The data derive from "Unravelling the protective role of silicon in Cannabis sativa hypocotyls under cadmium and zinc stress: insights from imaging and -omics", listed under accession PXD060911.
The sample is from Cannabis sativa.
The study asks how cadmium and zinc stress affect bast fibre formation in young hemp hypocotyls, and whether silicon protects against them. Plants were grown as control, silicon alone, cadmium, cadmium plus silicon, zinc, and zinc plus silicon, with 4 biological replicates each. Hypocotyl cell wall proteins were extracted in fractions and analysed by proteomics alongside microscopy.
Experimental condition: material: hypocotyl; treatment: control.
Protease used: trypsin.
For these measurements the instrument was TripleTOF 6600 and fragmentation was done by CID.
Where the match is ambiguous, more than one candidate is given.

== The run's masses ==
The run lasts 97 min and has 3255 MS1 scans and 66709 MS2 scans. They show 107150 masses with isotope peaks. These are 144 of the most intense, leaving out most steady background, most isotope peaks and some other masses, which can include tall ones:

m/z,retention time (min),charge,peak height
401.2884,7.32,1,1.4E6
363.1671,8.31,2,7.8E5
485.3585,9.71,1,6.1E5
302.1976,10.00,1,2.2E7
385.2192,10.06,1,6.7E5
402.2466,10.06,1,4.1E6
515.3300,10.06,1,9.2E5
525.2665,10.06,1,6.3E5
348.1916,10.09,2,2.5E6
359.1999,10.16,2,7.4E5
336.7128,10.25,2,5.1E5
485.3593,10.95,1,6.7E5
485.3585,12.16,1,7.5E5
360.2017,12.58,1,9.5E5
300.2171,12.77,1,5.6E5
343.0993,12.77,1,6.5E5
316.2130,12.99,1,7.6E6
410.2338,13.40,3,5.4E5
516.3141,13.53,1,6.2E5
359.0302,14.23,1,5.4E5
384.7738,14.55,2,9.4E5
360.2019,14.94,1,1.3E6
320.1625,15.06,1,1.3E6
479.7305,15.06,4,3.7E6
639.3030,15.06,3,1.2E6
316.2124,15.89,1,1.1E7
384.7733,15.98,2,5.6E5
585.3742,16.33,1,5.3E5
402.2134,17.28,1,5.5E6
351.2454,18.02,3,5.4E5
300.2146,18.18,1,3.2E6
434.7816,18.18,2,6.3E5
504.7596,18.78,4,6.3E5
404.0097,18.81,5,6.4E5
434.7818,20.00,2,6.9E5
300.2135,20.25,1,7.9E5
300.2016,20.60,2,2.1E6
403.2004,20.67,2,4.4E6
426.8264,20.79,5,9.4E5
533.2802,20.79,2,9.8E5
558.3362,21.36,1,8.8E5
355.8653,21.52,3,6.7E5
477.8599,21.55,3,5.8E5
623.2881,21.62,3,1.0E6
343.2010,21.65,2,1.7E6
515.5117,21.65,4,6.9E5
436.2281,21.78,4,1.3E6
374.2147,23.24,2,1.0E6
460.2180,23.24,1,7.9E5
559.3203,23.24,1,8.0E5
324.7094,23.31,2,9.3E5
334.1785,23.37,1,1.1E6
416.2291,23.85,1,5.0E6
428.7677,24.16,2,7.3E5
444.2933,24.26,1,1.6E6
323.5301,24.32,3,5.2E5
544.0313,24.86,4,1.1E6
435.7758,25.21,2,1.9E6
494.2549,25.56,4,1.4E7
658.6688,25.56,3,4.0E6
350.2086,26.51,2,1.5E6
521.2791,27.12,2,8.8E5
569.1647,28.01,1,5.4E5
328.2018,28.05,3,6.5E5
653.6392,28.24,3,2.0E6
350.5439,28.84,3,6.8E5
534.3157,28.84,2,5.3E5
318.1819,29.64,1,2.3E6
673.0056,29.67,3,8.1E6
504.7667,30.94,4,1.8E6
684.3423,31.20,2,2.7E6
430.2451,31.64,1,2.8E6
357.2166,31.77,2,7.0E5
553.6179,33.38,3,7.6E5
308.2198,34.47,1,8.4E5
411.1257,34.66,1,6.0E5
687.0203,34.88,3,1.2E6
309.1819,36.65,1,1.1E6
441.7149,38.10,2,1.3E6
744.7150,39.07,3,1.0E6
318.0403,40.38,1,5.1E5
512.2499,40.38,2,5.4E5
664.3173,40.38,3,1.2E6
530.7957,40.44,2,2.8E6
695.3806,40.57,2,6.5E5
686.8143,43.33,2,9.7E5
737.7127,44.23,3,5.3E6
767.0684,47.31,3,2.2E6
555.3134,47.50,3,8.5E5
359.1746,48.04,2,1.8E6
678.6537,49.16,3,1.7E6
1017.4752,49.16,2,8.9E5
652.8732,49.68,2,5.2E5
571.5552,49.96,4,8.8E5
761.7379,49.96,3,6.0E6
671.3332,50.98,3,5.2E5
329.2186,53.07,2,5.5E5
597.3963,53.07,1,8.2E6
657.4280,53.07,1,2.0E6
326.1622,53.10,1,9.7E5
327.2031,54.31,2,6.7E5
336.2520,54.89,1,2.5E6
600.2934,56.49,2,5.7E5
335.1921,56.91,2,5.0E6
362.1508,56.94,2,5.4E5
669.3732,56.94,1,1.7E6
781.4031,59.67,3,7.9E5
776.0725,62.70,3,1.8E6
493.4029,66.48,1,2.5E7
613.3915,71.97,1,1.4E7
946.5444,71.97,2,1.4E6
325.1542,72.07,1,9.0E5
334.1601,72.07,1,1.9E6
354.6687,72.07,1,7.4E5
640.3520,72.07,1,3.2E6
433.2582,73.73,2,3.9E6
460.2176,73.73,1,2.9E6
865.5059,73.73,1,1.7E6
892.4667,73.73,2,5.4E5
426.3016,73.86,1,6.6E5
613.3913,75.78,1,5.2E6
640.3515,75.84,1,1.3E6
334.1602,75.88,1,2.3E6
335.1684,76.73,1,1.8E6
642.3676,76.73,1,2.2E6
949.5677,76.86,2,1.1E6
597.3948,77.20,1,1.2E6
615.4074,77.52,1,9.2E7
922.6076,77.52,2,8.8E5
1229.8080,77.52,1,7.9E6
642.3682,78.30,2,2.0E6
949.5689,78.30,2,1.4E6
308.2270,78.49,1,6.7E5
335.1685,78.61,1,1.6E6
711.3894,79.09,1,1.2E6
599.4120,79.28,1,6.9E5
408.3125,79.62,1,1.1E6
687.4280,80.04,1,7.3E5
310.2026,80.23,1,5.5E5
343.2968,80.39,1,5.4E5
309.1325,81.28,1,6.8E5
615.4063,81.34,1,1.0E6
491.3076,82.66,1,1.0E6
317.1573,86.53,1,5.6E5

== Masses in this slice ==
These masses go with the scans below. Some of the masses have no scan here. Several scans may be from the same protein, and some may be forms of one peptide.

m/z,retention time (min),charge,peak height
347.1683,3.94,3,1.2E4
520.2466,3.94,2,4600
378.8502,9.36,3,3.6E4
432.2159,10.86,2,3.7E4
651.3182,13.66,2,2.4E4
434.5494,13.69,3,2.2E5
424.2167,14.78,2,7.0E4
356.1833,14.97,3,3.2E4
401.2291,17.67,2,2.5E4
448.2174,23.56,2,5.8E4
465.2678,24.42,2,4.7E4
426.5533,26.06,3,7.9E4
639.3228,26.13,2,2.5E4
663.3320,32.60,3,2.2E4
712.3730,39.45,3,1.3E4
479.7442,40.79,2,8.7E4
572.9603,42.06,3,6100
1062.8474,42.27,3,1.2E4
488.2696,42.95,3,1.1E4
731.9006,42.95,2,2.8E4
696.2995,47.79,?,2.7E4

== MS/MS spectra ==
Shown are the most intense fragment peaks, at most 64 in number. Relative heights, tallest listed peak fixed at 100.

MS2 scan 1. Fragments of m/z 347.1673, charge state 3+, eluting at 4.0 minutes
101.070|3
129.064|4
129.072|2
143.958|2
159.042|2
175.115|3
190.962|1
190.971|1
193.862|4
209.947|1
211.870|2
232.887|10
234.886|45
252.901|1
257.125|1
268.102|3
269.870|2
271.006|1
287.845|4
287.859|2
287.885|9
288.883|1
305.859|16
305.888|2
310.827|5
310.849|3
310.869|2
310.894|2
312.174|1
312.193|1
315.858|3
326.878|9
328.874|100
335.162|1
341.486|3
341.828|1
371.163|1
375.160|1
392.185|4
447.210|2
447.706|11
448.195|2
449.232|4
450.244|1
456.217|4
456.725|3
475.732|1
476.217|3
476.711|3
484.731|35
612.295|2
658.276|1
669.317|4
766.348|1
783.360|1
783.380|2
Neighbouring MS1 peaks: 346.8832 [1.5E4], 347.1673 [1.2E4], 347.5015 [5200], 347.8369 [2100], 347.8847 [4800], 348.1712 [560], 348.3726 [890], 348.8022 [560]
Candidate: AGQNGYHHR
Confidence: 0.99
Other candidates: none
Fragment annotation: y8 2+ at 484.731, y7-NH3 2+ at 447.706, y6 2+ at 392.185, y7 2+ at 456.217, b2 at 129.064, y3 at 449.232, y5 at 669.317, y8-NH3 2+ at 476.217, a2 at 101.070, y1 at 175.115, precursor-NH3 3+ at 341.486, y4 at 612.295, y2 at 312.174, y6-NH3 at 766.348, b3 at 257.125, y5 2+ at 335.162, b4 at 371.163, y6 at 783.360

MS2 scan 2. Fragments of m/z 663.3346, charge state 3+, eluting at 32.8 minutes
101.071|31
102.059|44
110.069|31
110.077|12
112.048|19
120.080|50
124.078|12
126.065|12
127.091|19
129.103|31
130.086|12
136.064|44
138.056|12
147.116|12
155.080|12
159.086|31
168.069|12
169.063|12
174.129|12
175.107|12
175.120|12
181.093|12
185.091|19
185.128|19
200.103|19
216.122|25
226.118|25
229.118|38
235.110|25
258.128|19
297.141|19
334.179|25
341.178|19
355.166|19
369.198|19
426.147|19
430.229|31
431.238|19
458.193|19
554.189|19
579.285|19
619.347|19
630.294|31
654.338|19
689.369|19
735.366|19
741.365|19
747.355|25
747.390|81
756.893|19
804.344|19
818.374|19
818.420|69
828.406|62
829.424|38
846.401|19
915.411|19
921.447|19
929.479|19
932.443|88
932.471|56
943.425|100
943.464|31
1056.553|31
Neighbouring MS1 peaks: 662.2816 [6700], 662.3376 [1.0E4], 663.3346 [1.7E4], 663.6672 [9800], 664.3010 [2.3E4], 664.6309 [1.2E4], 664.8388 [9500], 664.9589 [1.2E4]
Candidate: ARLYNEANIDSSFATSTK
Confidence: 0.90
Other candidates: none
Fragment annotation: y9 at 943.425, b6 at 747.390, b7 at 818.420, y8 at 828.406, b8 at 932.471, imm. F at 120.080, y1-H2O at 129.103, y6 at 654.338, y7 at 741.365, b17 2+ at 921.447, y1-NH3 at 130.086

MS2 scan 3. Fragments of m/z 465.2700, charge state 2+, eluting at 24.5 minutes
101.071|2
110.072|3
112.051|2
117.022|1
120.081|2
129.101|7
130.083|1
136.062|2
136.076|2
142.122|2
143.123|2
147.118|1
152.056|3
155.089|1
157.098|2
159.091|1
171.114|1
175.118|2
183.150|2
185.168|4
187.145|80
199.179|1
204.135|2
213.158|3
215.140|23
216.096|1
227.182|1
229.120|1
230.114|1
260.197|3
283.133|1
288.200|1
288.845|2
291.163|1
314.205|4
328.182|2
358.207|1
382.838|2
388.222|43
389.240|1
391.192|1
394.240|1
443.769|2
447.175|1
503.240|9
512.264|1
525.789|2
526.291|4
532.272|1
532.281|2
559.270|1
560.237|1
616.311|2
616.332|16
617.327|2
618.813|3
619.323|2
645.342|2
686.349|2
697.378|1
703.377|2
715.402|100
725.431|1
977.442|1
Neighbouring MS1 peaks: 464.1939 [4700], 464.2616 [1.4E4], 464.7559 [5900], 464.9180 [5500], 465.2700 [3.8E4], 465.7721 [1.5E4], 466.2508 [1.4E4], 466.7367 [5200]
Candidate: TIVLDPSGK
Confidence: 0.99
Other candidates: none
Fragment annotation: y7 at 715.402, a2 at 187.145, y4 at 388.222, b2 at 215.140, y6 at 616.332, y5 at 503.240, y1-H2O at 129.101, b3 at 314.205, y2 at 204.135, internal-LD at 229.120, y7 2+ at 358.207, y7-H2O at 697.378, y3 at 291.163

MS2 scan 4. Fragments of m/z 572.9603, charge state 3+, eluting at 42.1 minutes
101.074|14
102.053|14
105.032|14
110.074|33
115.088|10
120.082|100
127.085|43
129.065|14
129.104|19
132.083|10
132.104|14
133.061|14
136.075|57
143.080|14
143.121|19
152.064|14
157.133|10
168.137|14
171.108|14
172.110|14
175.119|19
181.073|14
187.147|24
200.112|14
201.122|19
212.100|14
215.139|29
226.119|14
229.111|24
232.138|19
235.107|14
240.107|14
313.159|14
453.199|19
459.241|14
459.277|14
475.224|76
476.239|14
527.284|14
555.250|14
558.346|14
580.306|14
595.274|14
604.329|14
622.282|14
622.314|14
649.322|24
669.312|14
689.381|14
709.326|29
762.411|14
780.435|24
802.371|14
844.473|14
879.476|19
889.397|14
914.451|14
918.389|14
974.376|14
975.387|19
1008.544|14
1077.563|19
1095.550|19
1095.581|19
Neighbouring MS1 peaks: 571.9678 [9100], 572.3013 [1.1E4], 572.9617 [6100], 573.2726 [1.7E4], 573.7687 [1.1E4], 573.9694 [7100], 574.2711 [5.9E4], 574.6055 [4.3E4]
Candidate: TLIDHSIVESFGGEGR
Confidence: 0.99
Other candidates: none
Fragment annotation: imm. F at 120.082, y5 at 475.224, imm. H at 110.074, b2 at 215.139, y7 at 709.326, a2 at 187.147, y5-H2O 2+ at 229.111, b6-H2O at 649.322, b7 at 780.435, y1 at 175.119, y2 at 232.138, b10-H2O at 1077.563, b10 at 1095.581, imm. E at 102.053, b5 at 580.306, y6 at 622.282, b7-H2O at 762.411, b9 at 1008.544

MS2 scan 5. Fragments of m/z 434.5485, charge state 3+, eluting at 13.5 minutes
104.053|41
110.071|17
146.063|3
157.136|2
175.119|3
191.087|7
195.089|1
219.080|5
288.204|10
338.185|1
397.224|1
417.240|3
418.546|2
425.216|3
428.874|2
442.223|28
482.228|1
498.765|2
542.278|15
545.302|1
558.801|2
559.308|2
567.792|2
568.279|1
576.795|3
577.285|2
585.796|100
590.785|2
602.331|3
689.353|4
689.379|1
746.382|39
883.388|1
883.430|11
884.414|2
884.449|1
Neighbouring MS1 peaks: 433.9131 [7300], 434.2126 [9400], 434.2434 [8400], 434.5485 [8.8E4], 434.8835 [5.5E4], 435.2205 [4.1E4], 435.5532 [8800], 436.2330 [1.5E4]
Candidate: MSSIHGSGQEIR
Confidence: 0.99
Other candidates: none
Fragment annotation: y11 2+ at 585.796, imm. M at 104.053, y7 at 746.382, y8 2+ at 442.223, imm. H at 110.071, y10 2+ at 542.278, y8 at 883.430, y2 at 288.204, a2 at 191.087, b2 at 219.080, y6 at 689.353, internal-SSIH at 425.216, y11-H2O 2+ at 576.795, y1 at 175.119, y3 at 417.240, y5 at 602.331, precursor-NH3 3+ at 428.874, y9 2+ at 498.765, y11-NH3 2+ at 577.285, internal-HG at 195.089, y4 at 545.302

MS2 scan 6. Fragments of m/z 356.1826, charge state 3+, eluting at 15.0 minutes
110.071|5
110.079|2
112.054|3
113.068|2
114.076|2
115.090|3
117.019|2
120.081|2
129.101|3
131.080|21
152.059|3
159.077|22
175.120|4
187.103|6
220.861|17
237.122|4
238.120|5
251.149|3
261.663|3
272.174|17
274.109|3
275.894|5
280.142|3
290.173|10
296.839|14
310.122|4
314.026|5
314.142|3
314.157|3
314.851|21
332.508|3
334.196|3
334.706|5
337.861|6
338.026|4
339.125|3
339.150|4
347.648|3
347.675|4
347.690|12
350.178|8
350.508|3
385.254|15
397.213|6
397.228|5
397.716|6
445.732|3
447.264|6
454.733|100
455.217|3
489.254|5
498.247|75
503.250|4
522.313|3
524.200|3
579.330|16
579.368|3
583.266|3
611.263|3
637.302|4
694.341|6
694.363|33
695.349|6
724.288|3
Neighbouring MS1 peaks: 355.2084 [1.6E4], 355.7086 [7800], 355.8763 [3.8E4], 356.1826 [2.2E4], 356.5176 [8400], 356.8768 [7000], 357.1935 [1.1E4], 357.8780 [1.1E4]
Candidate: ASDVDGHLPR
Confidence: 0.99
Other candidates: none
Fragment annotation: y8 2+ at 454.733, y9 2+ at 498.247, y6 at 694.363, b2 at 159.077, a2 at 131.080, y2 at 272.174, y5 at 579.330, y3 at 385.254, y6 2+ at 347.690, y5 2+ at 290.173, precursor-H2O 3+ at 350.178, y7 2+ at 397.213, y7 2+ isotope at 397.716, imm. H at 110.071, y1 at 175.120, internal-HL at 251.149, y4 2+ at 261.663, b3 at 274.109, precursor-NH3 3+ at 350.508, y8-H2O 2+ at 445.732, y4 at 522.313

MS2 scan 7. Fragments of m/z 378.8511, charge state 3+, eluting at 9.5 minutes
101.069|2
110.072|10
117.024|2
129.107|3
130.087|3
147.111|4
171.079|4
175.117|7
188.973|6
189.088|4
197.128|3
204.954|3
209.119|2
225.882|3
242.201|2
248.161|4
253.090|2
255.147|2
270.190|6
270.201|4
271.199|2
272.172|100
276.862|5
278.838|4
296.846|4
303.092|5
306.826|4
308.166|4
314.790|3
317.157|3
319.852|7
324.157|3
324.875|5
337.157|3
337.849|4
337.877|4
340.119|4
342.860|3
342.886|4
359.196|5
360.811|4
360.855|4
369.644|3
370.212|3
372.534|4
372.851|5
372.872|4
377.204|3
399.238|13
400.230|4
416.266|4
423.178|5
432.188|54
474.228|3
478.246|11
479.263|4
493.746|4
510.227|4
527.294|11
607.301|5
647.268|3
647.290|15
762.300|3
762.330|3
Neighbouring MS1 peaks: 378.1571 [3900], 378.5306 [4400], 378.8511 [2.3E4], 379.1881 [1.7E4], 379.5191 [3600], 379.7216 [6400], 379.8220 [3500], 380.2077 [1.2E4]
Candidate: unknown

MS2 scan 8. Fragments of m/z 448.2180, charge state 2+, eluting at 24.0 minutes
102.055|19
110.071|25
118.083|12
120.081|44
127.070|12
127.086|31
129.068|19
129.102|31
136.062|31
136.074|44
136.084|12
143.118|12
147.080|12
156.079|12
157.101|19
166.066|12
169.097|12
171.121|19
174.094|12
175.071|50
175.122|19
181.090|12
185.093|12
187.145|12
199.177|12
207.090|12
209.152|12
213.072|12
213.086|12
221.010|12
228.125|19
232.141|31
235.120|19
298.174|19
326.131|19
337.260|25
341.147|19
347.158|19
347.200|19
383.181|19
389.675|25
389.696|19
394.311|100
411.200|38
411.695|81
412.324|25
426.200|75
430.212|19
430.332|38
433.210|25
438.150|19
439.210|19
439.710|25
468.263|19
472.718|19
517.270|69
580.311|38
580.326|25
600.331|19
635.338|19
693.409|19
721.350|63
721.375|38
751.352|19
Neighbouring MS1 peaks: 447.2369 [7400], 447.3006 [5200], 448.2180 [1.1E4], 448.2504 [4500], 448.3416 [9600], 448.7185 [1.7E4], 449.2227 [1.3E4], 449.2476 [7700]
Candidate: SSGFGLDGR
Confidence: 0.90
Other candidates: none
Fragment annotation: y5 at 517.270, b2 at 175.071, imm. F at 120.081, y7 at 721.375, y2 at 232.141, precursor-NH3 2+ at 439.710, y1 at 175.122, precursor-H2O 2+ at 439.210

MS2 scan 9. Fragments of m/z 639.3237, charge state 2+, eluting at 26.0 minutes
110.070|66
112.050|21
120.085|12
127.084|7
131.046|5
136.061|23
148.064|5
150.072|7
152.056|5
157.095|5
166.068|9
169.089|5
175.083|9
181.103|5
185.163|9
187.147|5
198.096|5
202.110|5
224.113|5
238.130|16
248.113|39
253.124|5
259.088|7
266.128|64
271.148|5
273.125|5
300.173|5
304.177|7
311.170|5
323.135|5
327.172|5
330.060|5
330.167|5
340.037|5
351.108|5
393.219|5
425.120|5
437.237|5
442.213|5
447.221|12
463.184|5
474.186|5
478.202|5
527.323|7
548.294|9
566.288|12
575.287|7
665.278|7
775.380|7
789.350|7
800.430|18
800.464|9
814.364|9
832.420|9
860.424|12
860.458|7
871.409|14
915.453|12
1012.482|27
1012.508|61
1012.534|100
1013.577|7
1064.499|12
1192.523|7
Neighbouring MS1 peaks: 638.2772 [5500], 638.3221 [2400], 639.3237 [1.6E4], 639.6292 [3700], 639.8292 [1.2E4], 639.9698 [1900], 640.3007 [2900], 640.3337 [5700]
Candidate: GAHPDWSPAAIR
Confidence: 0.90
Other candidates: none
Fragment annotation: imm. H at 110.070, y9 at 1012.508, b3-H2O at 248.113, y7 at 800.430, a3 at 238.130, y10-H2O 2+ at 566.288, y8 at 915.453, y5 at 527.323, y10 2+ at 575.287, b5 at 478.202

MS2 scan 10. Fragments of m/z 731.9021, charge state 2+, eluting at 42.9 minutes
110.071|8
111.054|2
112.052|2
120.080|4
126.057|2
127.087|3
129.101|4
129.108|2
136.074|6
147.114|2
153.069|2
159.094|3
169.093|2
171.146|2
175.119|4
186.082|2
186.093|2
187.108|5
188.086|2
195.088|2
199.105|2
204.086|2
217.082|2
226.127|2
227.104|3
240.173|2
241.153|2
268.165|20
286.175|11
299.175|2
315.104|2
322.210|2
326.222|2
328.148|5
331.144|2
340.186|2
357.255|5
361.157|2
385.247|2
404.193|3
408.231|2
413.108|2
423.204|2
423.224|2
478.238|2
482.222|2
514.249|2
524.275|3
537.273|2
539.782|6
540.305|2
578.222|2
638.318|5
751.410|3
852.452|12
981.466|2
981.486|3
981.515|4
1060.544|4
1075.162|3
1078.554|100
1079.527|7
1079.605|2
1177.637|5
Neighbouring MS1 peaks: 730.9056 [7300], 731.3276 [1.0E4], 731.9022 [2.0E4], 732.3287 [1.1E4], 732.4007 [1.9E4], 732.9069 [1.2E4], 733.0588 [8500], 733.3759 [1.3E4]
Candidate: VSVVPETLTFSQR
Confidence: 0.99
Other candidates: none
Fragment annotation: y9 at 1078.554, b3-H2O at 268.165, y7 at 852.452, b3 at 286.175, y9 2+ at 539.782, internal-PET at 328.148, y10 at 1177.637, b2 at 187.108, y5 at 638.318, imm. F at 120.080, y1 at 175.119, y9-H2O at 1060.544, internal-PE at 227.104, y6 at 751.410, y8 at 981.486, b4 at 385.247, y4 at 537.273

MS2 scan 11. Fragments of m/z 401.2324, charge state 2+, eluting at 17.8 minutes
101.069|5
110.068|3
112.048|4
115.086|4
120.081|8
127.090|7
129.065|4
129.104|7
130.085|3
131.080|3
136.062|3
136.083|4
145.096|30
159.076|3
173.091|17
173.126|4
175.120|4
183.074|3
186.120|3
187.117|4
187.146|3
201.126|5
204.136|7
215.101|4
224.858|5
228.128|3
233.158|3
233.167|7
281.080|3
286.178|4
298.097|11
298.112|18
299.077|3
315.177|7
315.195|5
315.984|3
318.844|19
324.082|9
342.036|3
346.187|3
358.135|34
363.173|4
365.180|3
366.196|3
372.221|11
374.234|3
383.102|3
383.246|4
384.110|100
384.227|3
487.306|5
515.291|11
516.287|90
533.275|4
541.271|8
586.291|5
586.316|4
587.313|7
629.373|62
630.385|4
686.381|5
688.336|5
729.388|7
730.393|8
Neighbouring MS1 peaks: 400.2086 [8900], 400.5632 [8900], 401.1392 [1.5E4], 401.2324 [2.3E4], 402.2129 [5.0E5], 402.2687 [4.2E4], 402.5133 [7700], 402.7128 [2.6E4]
Candidate: TALGLNGR
Confidence: 0.75
Other candidates: none of these, 0.25
Fragment annotation: y5 at 516.287, y6 at 629.373, a2 at 145.096, b2 at 173.091, y6 2+ at 315.195, y1 at 175.120, b3 at 286.178, y3 at 346.187

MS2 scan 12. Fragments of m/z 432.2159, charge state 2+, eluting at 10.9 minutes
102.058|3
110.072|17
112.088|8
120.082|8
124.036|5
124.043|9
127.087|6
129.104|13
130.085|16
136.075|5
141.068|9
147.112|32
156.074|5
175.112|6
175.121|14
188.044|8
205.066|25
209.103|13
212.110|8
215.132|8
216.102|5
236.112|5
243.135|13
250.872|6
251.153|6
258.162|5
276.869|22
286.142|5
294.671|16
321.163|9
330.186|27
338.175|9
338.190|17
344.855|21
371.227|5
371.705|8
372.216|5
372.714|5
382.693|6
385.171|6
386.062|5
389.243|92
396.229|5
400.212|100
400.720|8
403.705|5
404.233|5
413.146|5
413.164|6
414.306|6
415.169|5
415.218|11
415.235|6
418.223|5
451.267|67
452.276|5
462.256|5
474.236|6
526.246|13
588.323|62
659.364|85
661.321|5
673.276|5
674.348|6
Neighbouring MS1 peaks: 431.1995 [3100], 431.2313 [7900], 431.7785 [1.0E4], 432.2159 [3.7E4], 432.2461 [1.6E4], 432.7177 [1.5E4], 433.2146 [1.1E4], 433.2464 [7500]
Candidate: GM[+15.9949]AHLYR
Confidence: 0.99
Other candidates: none
Fragment annotation: y5 at 659.364, y3 at 451.267, y4 at 588.323, y5 2+ at 330.186, b2 at 205.066, imm. H at 110.072, y4 2+ at 294.671, y1 at 175.121, b5 at 526.246, b2-CH4SO at 141.068, imm. R-NH3 at 112.088, y6-CH4SO 2+ at 371.705, b4 at 413.164, imm. Y at 136.075, y6 2+ at 403.705

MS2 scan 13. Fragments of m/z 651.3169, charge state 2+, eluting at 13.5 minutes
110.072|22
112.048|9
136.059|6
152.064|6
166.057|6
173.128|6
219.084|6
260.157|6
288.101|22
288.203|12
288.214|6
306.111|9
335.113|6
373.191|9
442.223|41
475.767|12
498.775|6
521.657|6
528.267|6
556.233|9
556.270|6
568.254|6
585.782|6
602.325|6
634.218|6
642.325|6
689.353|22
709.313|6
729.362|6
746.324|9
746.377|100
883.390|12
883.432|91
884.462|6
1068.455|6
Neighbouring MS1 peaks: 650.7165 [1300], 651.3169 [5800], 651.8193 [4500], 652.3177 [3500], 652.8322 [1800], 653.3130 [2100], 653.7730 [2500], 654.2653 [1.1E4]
The same neutral mass as scan 5, in a different charge state and at about the same time. Shared peaks include scan 5's y2, y5, y6, y7, y8 and y8 2+.
Candidate: MSSIHGSGQEIR
Confidence: 0.99
Other candidates: none
Fragment annotation: y7 at 746.377, y8 at 883.432, y8 2+ at 442.223, imm. H at 110.072, b3-H2O at 288.101, y6 at 689.353, y2 at 288.203, b3 at 306.111, y5 at 602.325, y7-NH3 at 729.362

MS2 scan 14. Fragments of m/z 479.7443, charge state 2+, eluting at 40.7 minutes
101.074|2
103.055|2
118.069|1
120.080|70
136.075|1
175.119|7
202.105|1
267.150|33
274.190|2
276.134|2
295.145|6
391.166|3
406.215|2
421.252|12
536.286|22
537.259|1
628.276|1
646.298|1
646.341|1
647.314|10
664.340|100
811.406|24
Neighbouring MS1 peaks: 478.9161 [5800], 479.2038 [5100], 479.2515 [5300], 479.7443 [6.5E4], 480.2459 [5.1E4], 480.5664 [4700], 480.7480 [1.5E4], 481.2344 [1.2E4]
Candidate: FFQDFVR
Confidence: 0.99
Other candidates: none
Fragment annotation: y5 at 664.340, imm. F at 120.080, a2 at 267.150, y6 at 811.406, y4 at 536.286, y3 at 421.252, y5-NH3 at 647.314, y1 at 175.119, b2 at 295.145, y2 at 274.190, internal-FQ at 276.134, y6 2+ at 406.215, y5-H2O at 646.341

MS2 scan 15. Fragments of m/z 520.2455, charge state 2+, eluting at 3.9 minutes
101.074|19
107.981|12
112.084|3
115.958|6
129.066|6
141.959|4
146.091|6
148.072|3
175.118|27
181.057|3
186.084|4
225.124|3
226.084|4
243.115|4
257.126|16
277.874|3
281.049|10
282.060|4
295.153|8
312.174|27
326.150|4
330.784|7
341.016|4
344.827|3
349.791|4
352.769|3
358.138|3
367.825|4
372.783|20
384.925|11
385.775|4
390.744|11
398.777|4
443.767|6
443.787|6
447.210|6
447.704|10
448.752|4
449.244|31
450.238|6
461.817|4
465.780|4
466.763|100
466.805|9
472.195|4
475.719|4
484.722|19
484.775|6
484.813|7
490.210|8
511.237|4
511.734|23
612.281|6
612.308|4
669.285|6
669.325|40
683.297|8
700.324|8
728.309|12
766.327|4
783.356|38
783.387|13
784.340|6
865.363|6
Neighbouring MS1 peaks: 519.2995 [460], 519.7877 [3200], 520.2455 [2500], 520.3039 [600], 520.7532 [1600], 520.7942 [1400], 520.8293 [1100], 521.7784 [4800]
Same neutral mass as scan 1, in a different charge state and at about the same time. The peaks in common include that scan's b3, y1, y2, y3, y4, y5, y6 and y8 2+.
Candidate: AGQNGYHHR
Confidence: 0.99
Other candidates: none
Fragment annotation: y5 at 669.325, y6 at 783.356, y3 at 449.244, y1 at 175.118, y2 at 312.174, precursor-NH3 2+ at 511.734, y8 2+ at 484.722, b3 at 257.126, b7 at 728.309, y7-NH3 2+ at 447.704, y2-NH3 at 295.153, b2 at 129.066, b8 at 865.363, internal-NGYH at 472.195, precursor-H2O 2+ at 511.237, y4 at 612.308, y6-NH3 at 766.327

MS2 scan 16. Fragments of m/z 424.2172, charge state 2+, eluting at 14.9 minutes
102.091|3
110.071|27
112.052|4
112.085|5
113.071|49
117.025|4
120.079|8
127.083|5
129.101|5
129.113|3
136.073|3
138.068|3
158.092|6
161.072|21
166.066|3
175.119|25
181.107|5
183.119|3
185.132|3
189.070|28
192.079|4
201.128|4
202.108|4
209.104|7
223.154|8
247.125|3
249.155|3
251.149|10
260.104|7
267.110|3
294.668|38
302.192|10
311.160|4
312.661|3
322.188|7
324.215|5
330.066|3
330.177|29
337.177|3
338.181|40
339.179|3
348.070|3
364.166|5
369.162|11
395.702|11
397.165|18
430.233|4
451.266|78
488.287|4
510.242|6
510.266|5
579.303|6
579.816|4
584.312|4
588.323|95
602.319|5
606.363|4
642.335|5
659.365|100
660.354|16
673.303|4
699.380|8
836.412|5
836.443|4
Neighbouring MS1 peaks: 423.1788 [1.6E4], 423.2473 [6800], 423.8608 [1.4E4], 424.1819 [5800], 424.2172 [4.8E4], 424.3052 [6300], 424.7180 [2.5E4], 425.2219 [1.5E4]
Compared with scan 12, this peptide measures about 16.00 Da lighter. Recurring here: scan 12's y1, y3, y4, y4 2+ and y5. Moved by the same mass, divided by the ion's charge: scan 12's b2 to 189.070, b4 to 397.165, b5 to 510.242, y6 2+ to 395.702.
Candidate: GMAHLYR
Confidence: 0.98
Other candidates: none
Fragment annotation: y5 at 659.365, y4 at 588.323, y3 at 451.266, y2 at 338.181, y4 2+ at 294.668, b2 at 189.070, imm. H at 110.071, y1 at 175.119, a2 at 161.072, b4 at 397.165, y6 2+ at 395.702, internal-HL at 251.149, internal-HL-CO at 223.154, internal-AH at 209.104, b3 at 260.104, internal-AHL at 322.188, y1-NH3 at 158.092, b5 at 510.242, imm. R-NH3 at 112.085, internal-AH-CO at 181.107, y5-NH3 at 642.335, b6 at 673.303, imm. R at 129.113, imm. Y at 136.073

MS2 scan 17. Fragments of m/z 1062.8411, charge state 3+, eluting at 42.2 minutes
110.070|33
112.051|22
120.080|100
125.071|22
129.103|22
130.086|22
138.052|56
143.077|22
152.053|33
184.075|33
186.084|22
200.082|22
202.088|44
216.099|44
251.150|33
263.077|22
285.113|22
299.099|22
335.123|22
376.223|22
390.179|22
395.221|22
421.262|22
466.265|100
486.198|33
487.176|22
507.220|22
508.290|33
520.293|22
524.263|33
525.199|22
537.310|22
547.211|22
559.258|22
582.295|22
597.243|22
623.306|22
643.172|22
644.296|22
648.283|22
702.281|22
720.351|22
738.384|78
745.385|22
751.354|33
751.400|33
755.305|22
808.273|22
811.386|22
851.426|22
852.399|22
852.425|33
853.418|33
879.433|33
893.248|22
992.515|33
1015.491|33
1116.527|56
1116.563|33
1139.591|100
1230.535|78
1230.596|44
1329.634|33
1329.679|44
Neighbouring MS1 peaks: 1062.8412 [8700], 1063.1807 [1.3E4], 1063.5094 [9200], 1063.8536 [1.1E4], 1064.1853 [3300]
Candidate: GLLHSDQQLFSGGSTNSQVNTYNSNAATFK
Confidence: 0.90
Other candidates: none
Fragment annotation: imm. F at 120.080, y4 at 466.265, b10 at 1139.591, y7 at 738.384, y10 at 1116.527, y11 at 1230.596, imm. H at 110.070, b5 at 508.290, y8 at 852.425, b8 at 879.433, b9 at 992.515, y9 at 1015.491, y12 at 1329.634, y1-H2O at 129.103, y1-NH3 at 130.086, b4 at 421.262, y5 at 537.310, b6 at 623.306, y13-H2O 2+ at 720.351

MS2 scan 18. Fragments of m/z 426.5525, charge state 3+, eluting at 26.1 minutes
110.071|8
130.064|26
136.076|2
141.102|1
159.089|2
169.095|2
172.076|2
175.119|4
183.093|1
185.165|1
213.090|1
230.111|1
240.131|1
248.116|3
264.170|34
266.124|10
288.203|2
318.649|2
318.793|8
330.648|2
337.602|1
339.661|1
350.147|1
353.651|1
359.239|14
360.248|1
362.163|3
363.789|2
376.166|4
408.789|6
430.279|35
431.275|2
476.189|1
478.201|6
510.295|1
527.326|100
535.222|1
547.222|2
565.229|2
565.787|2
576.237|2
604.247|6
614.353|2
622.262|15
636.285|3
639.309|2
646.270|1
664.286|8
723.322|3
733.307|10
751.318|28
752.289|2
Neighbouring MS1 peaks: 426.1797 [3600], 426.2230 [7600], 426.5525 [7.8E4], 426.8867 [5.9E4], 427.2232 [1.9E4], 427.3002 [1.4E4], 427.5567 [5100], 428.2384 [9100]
Candidate: GAHPDWSPAAIR
Confidence: 0.99
Other candidates: none
Fragment annotation: y5 at 527.326, y4 at 430.279, y5 2+ at 264.170, b7 at 751.318, y3 at 359.239, b7-H2O at 733.307, b3 at 266.124, b6 at 664.286, imm. H at 110.071, b5 at 478.201, y1 at 175.119, b7 2+ at 376.166, a7 at 723.322, b3-H2O at 248.116, a6 at 636.285, y6 at 614.353, y2 at 288.203, imm. W at 159.089, y5-NH3 at 510.295, internal-HPD at 350.147, b6-H2O at 646.270

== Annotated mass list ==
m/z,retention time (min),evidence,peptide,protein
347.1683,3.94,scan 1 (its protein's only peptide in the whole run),AGQNGYHHR,60S ribosomal protein L3 (A0A7J6FXX6) (rests on one peptide)
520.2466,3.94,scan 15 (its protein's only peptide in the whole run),AGQNGYHHR,60S ribosomal protein L3 (A0A7J6FXX6) (rests on one peptide)
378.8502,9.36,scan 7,unknown,-
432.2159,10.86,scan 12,GM[+15.9949]AHLYR,Beta-fructofuranosidase (A0A803QKE4)
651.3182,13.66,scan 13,MSSIHGSGQEIR,Peroxidase (A0A803NKV4)
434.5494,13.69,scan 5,MSSIHGSGQEIR,Peroxidase (A0A803NKV4)
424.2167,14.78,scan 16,GMAHLYR,Beta-fructofuranosidase (A0A803QKE4)
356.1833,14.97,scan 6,ASDVDGHLPR,Peroxidase (A0A803RBH0)
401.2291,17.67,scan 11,TALGLNGR (uncertain),"Protein SIEVE ELEMENT OCCLUSION B (A0A7J6IBD9), if the peptide is right"
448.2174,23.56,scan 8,SSGFGLDGR,Protein SIEVE ELEMENT OCCLUSION B (A0A7J6IBD9)
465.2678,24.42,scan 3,TIVLDPSGK,Beta-fructofuranosidase (A0A803QKE4)
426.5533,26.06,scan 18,GAHPDWSPAAIR,Subtilisin-like protease SBT1.7 (A0A803PEH3)
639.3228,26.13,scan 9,GAHPDWSPAAIR,Subtilisin-like protease SBT1.7 (A0A803PEH3)
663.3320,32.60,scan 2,ARLYNEANIDSSFATSTK,peroxidase (A0A7J6GA57)
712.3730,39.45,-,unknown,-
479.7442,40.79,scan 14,FFQDFVR,Peroxidase (A0A803RBH0)
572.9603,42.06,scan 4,TLIDHSIVESFGGEGR,a variant or close relative of Beta-fructofuranosidase (A0A803QKE4)
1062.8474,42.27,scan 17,GLLHSDQQLFSGGSTNSQVNTYNSNAATFK,peroxidase (A0A7J6GA57)
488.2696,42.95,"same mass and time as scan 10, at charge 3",VSVVPETLTFSQR,Subtilisin-like protease SBT1.7 (A0A803PEH3)
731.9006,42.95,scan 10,VSVVPETLTFSQR,Subtilisin-like protease SBT1.7 (A0A803PEH3)
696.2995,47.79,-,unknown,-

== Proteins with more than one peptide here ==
- Scans 2 and 17: 2 peptides of peroxidase (F8388_022066, A0A7J6GA57). These scans cover residues 87-104 and 140-169 of its 200 residues.
- Scans 3, 4, 12 and 16: 3 peptides of Beta-fructofuranosidase (LOC115699684, A0A803QKE4) or of its close relatives.
- Scans 6 and 14: 2 peptides of Peroxidase (LOC115699599, A0A803RBH0). These scans cover residues 161-170 and 300-306 of its 333 residues.
- Scans 9, 10 and 18: 2 peptides of Subtilisin-like protease SBT1.7 (LOC115712746, A0A803PEH3). These scans cover residues 555-566 and 701-713 of its 757 residues.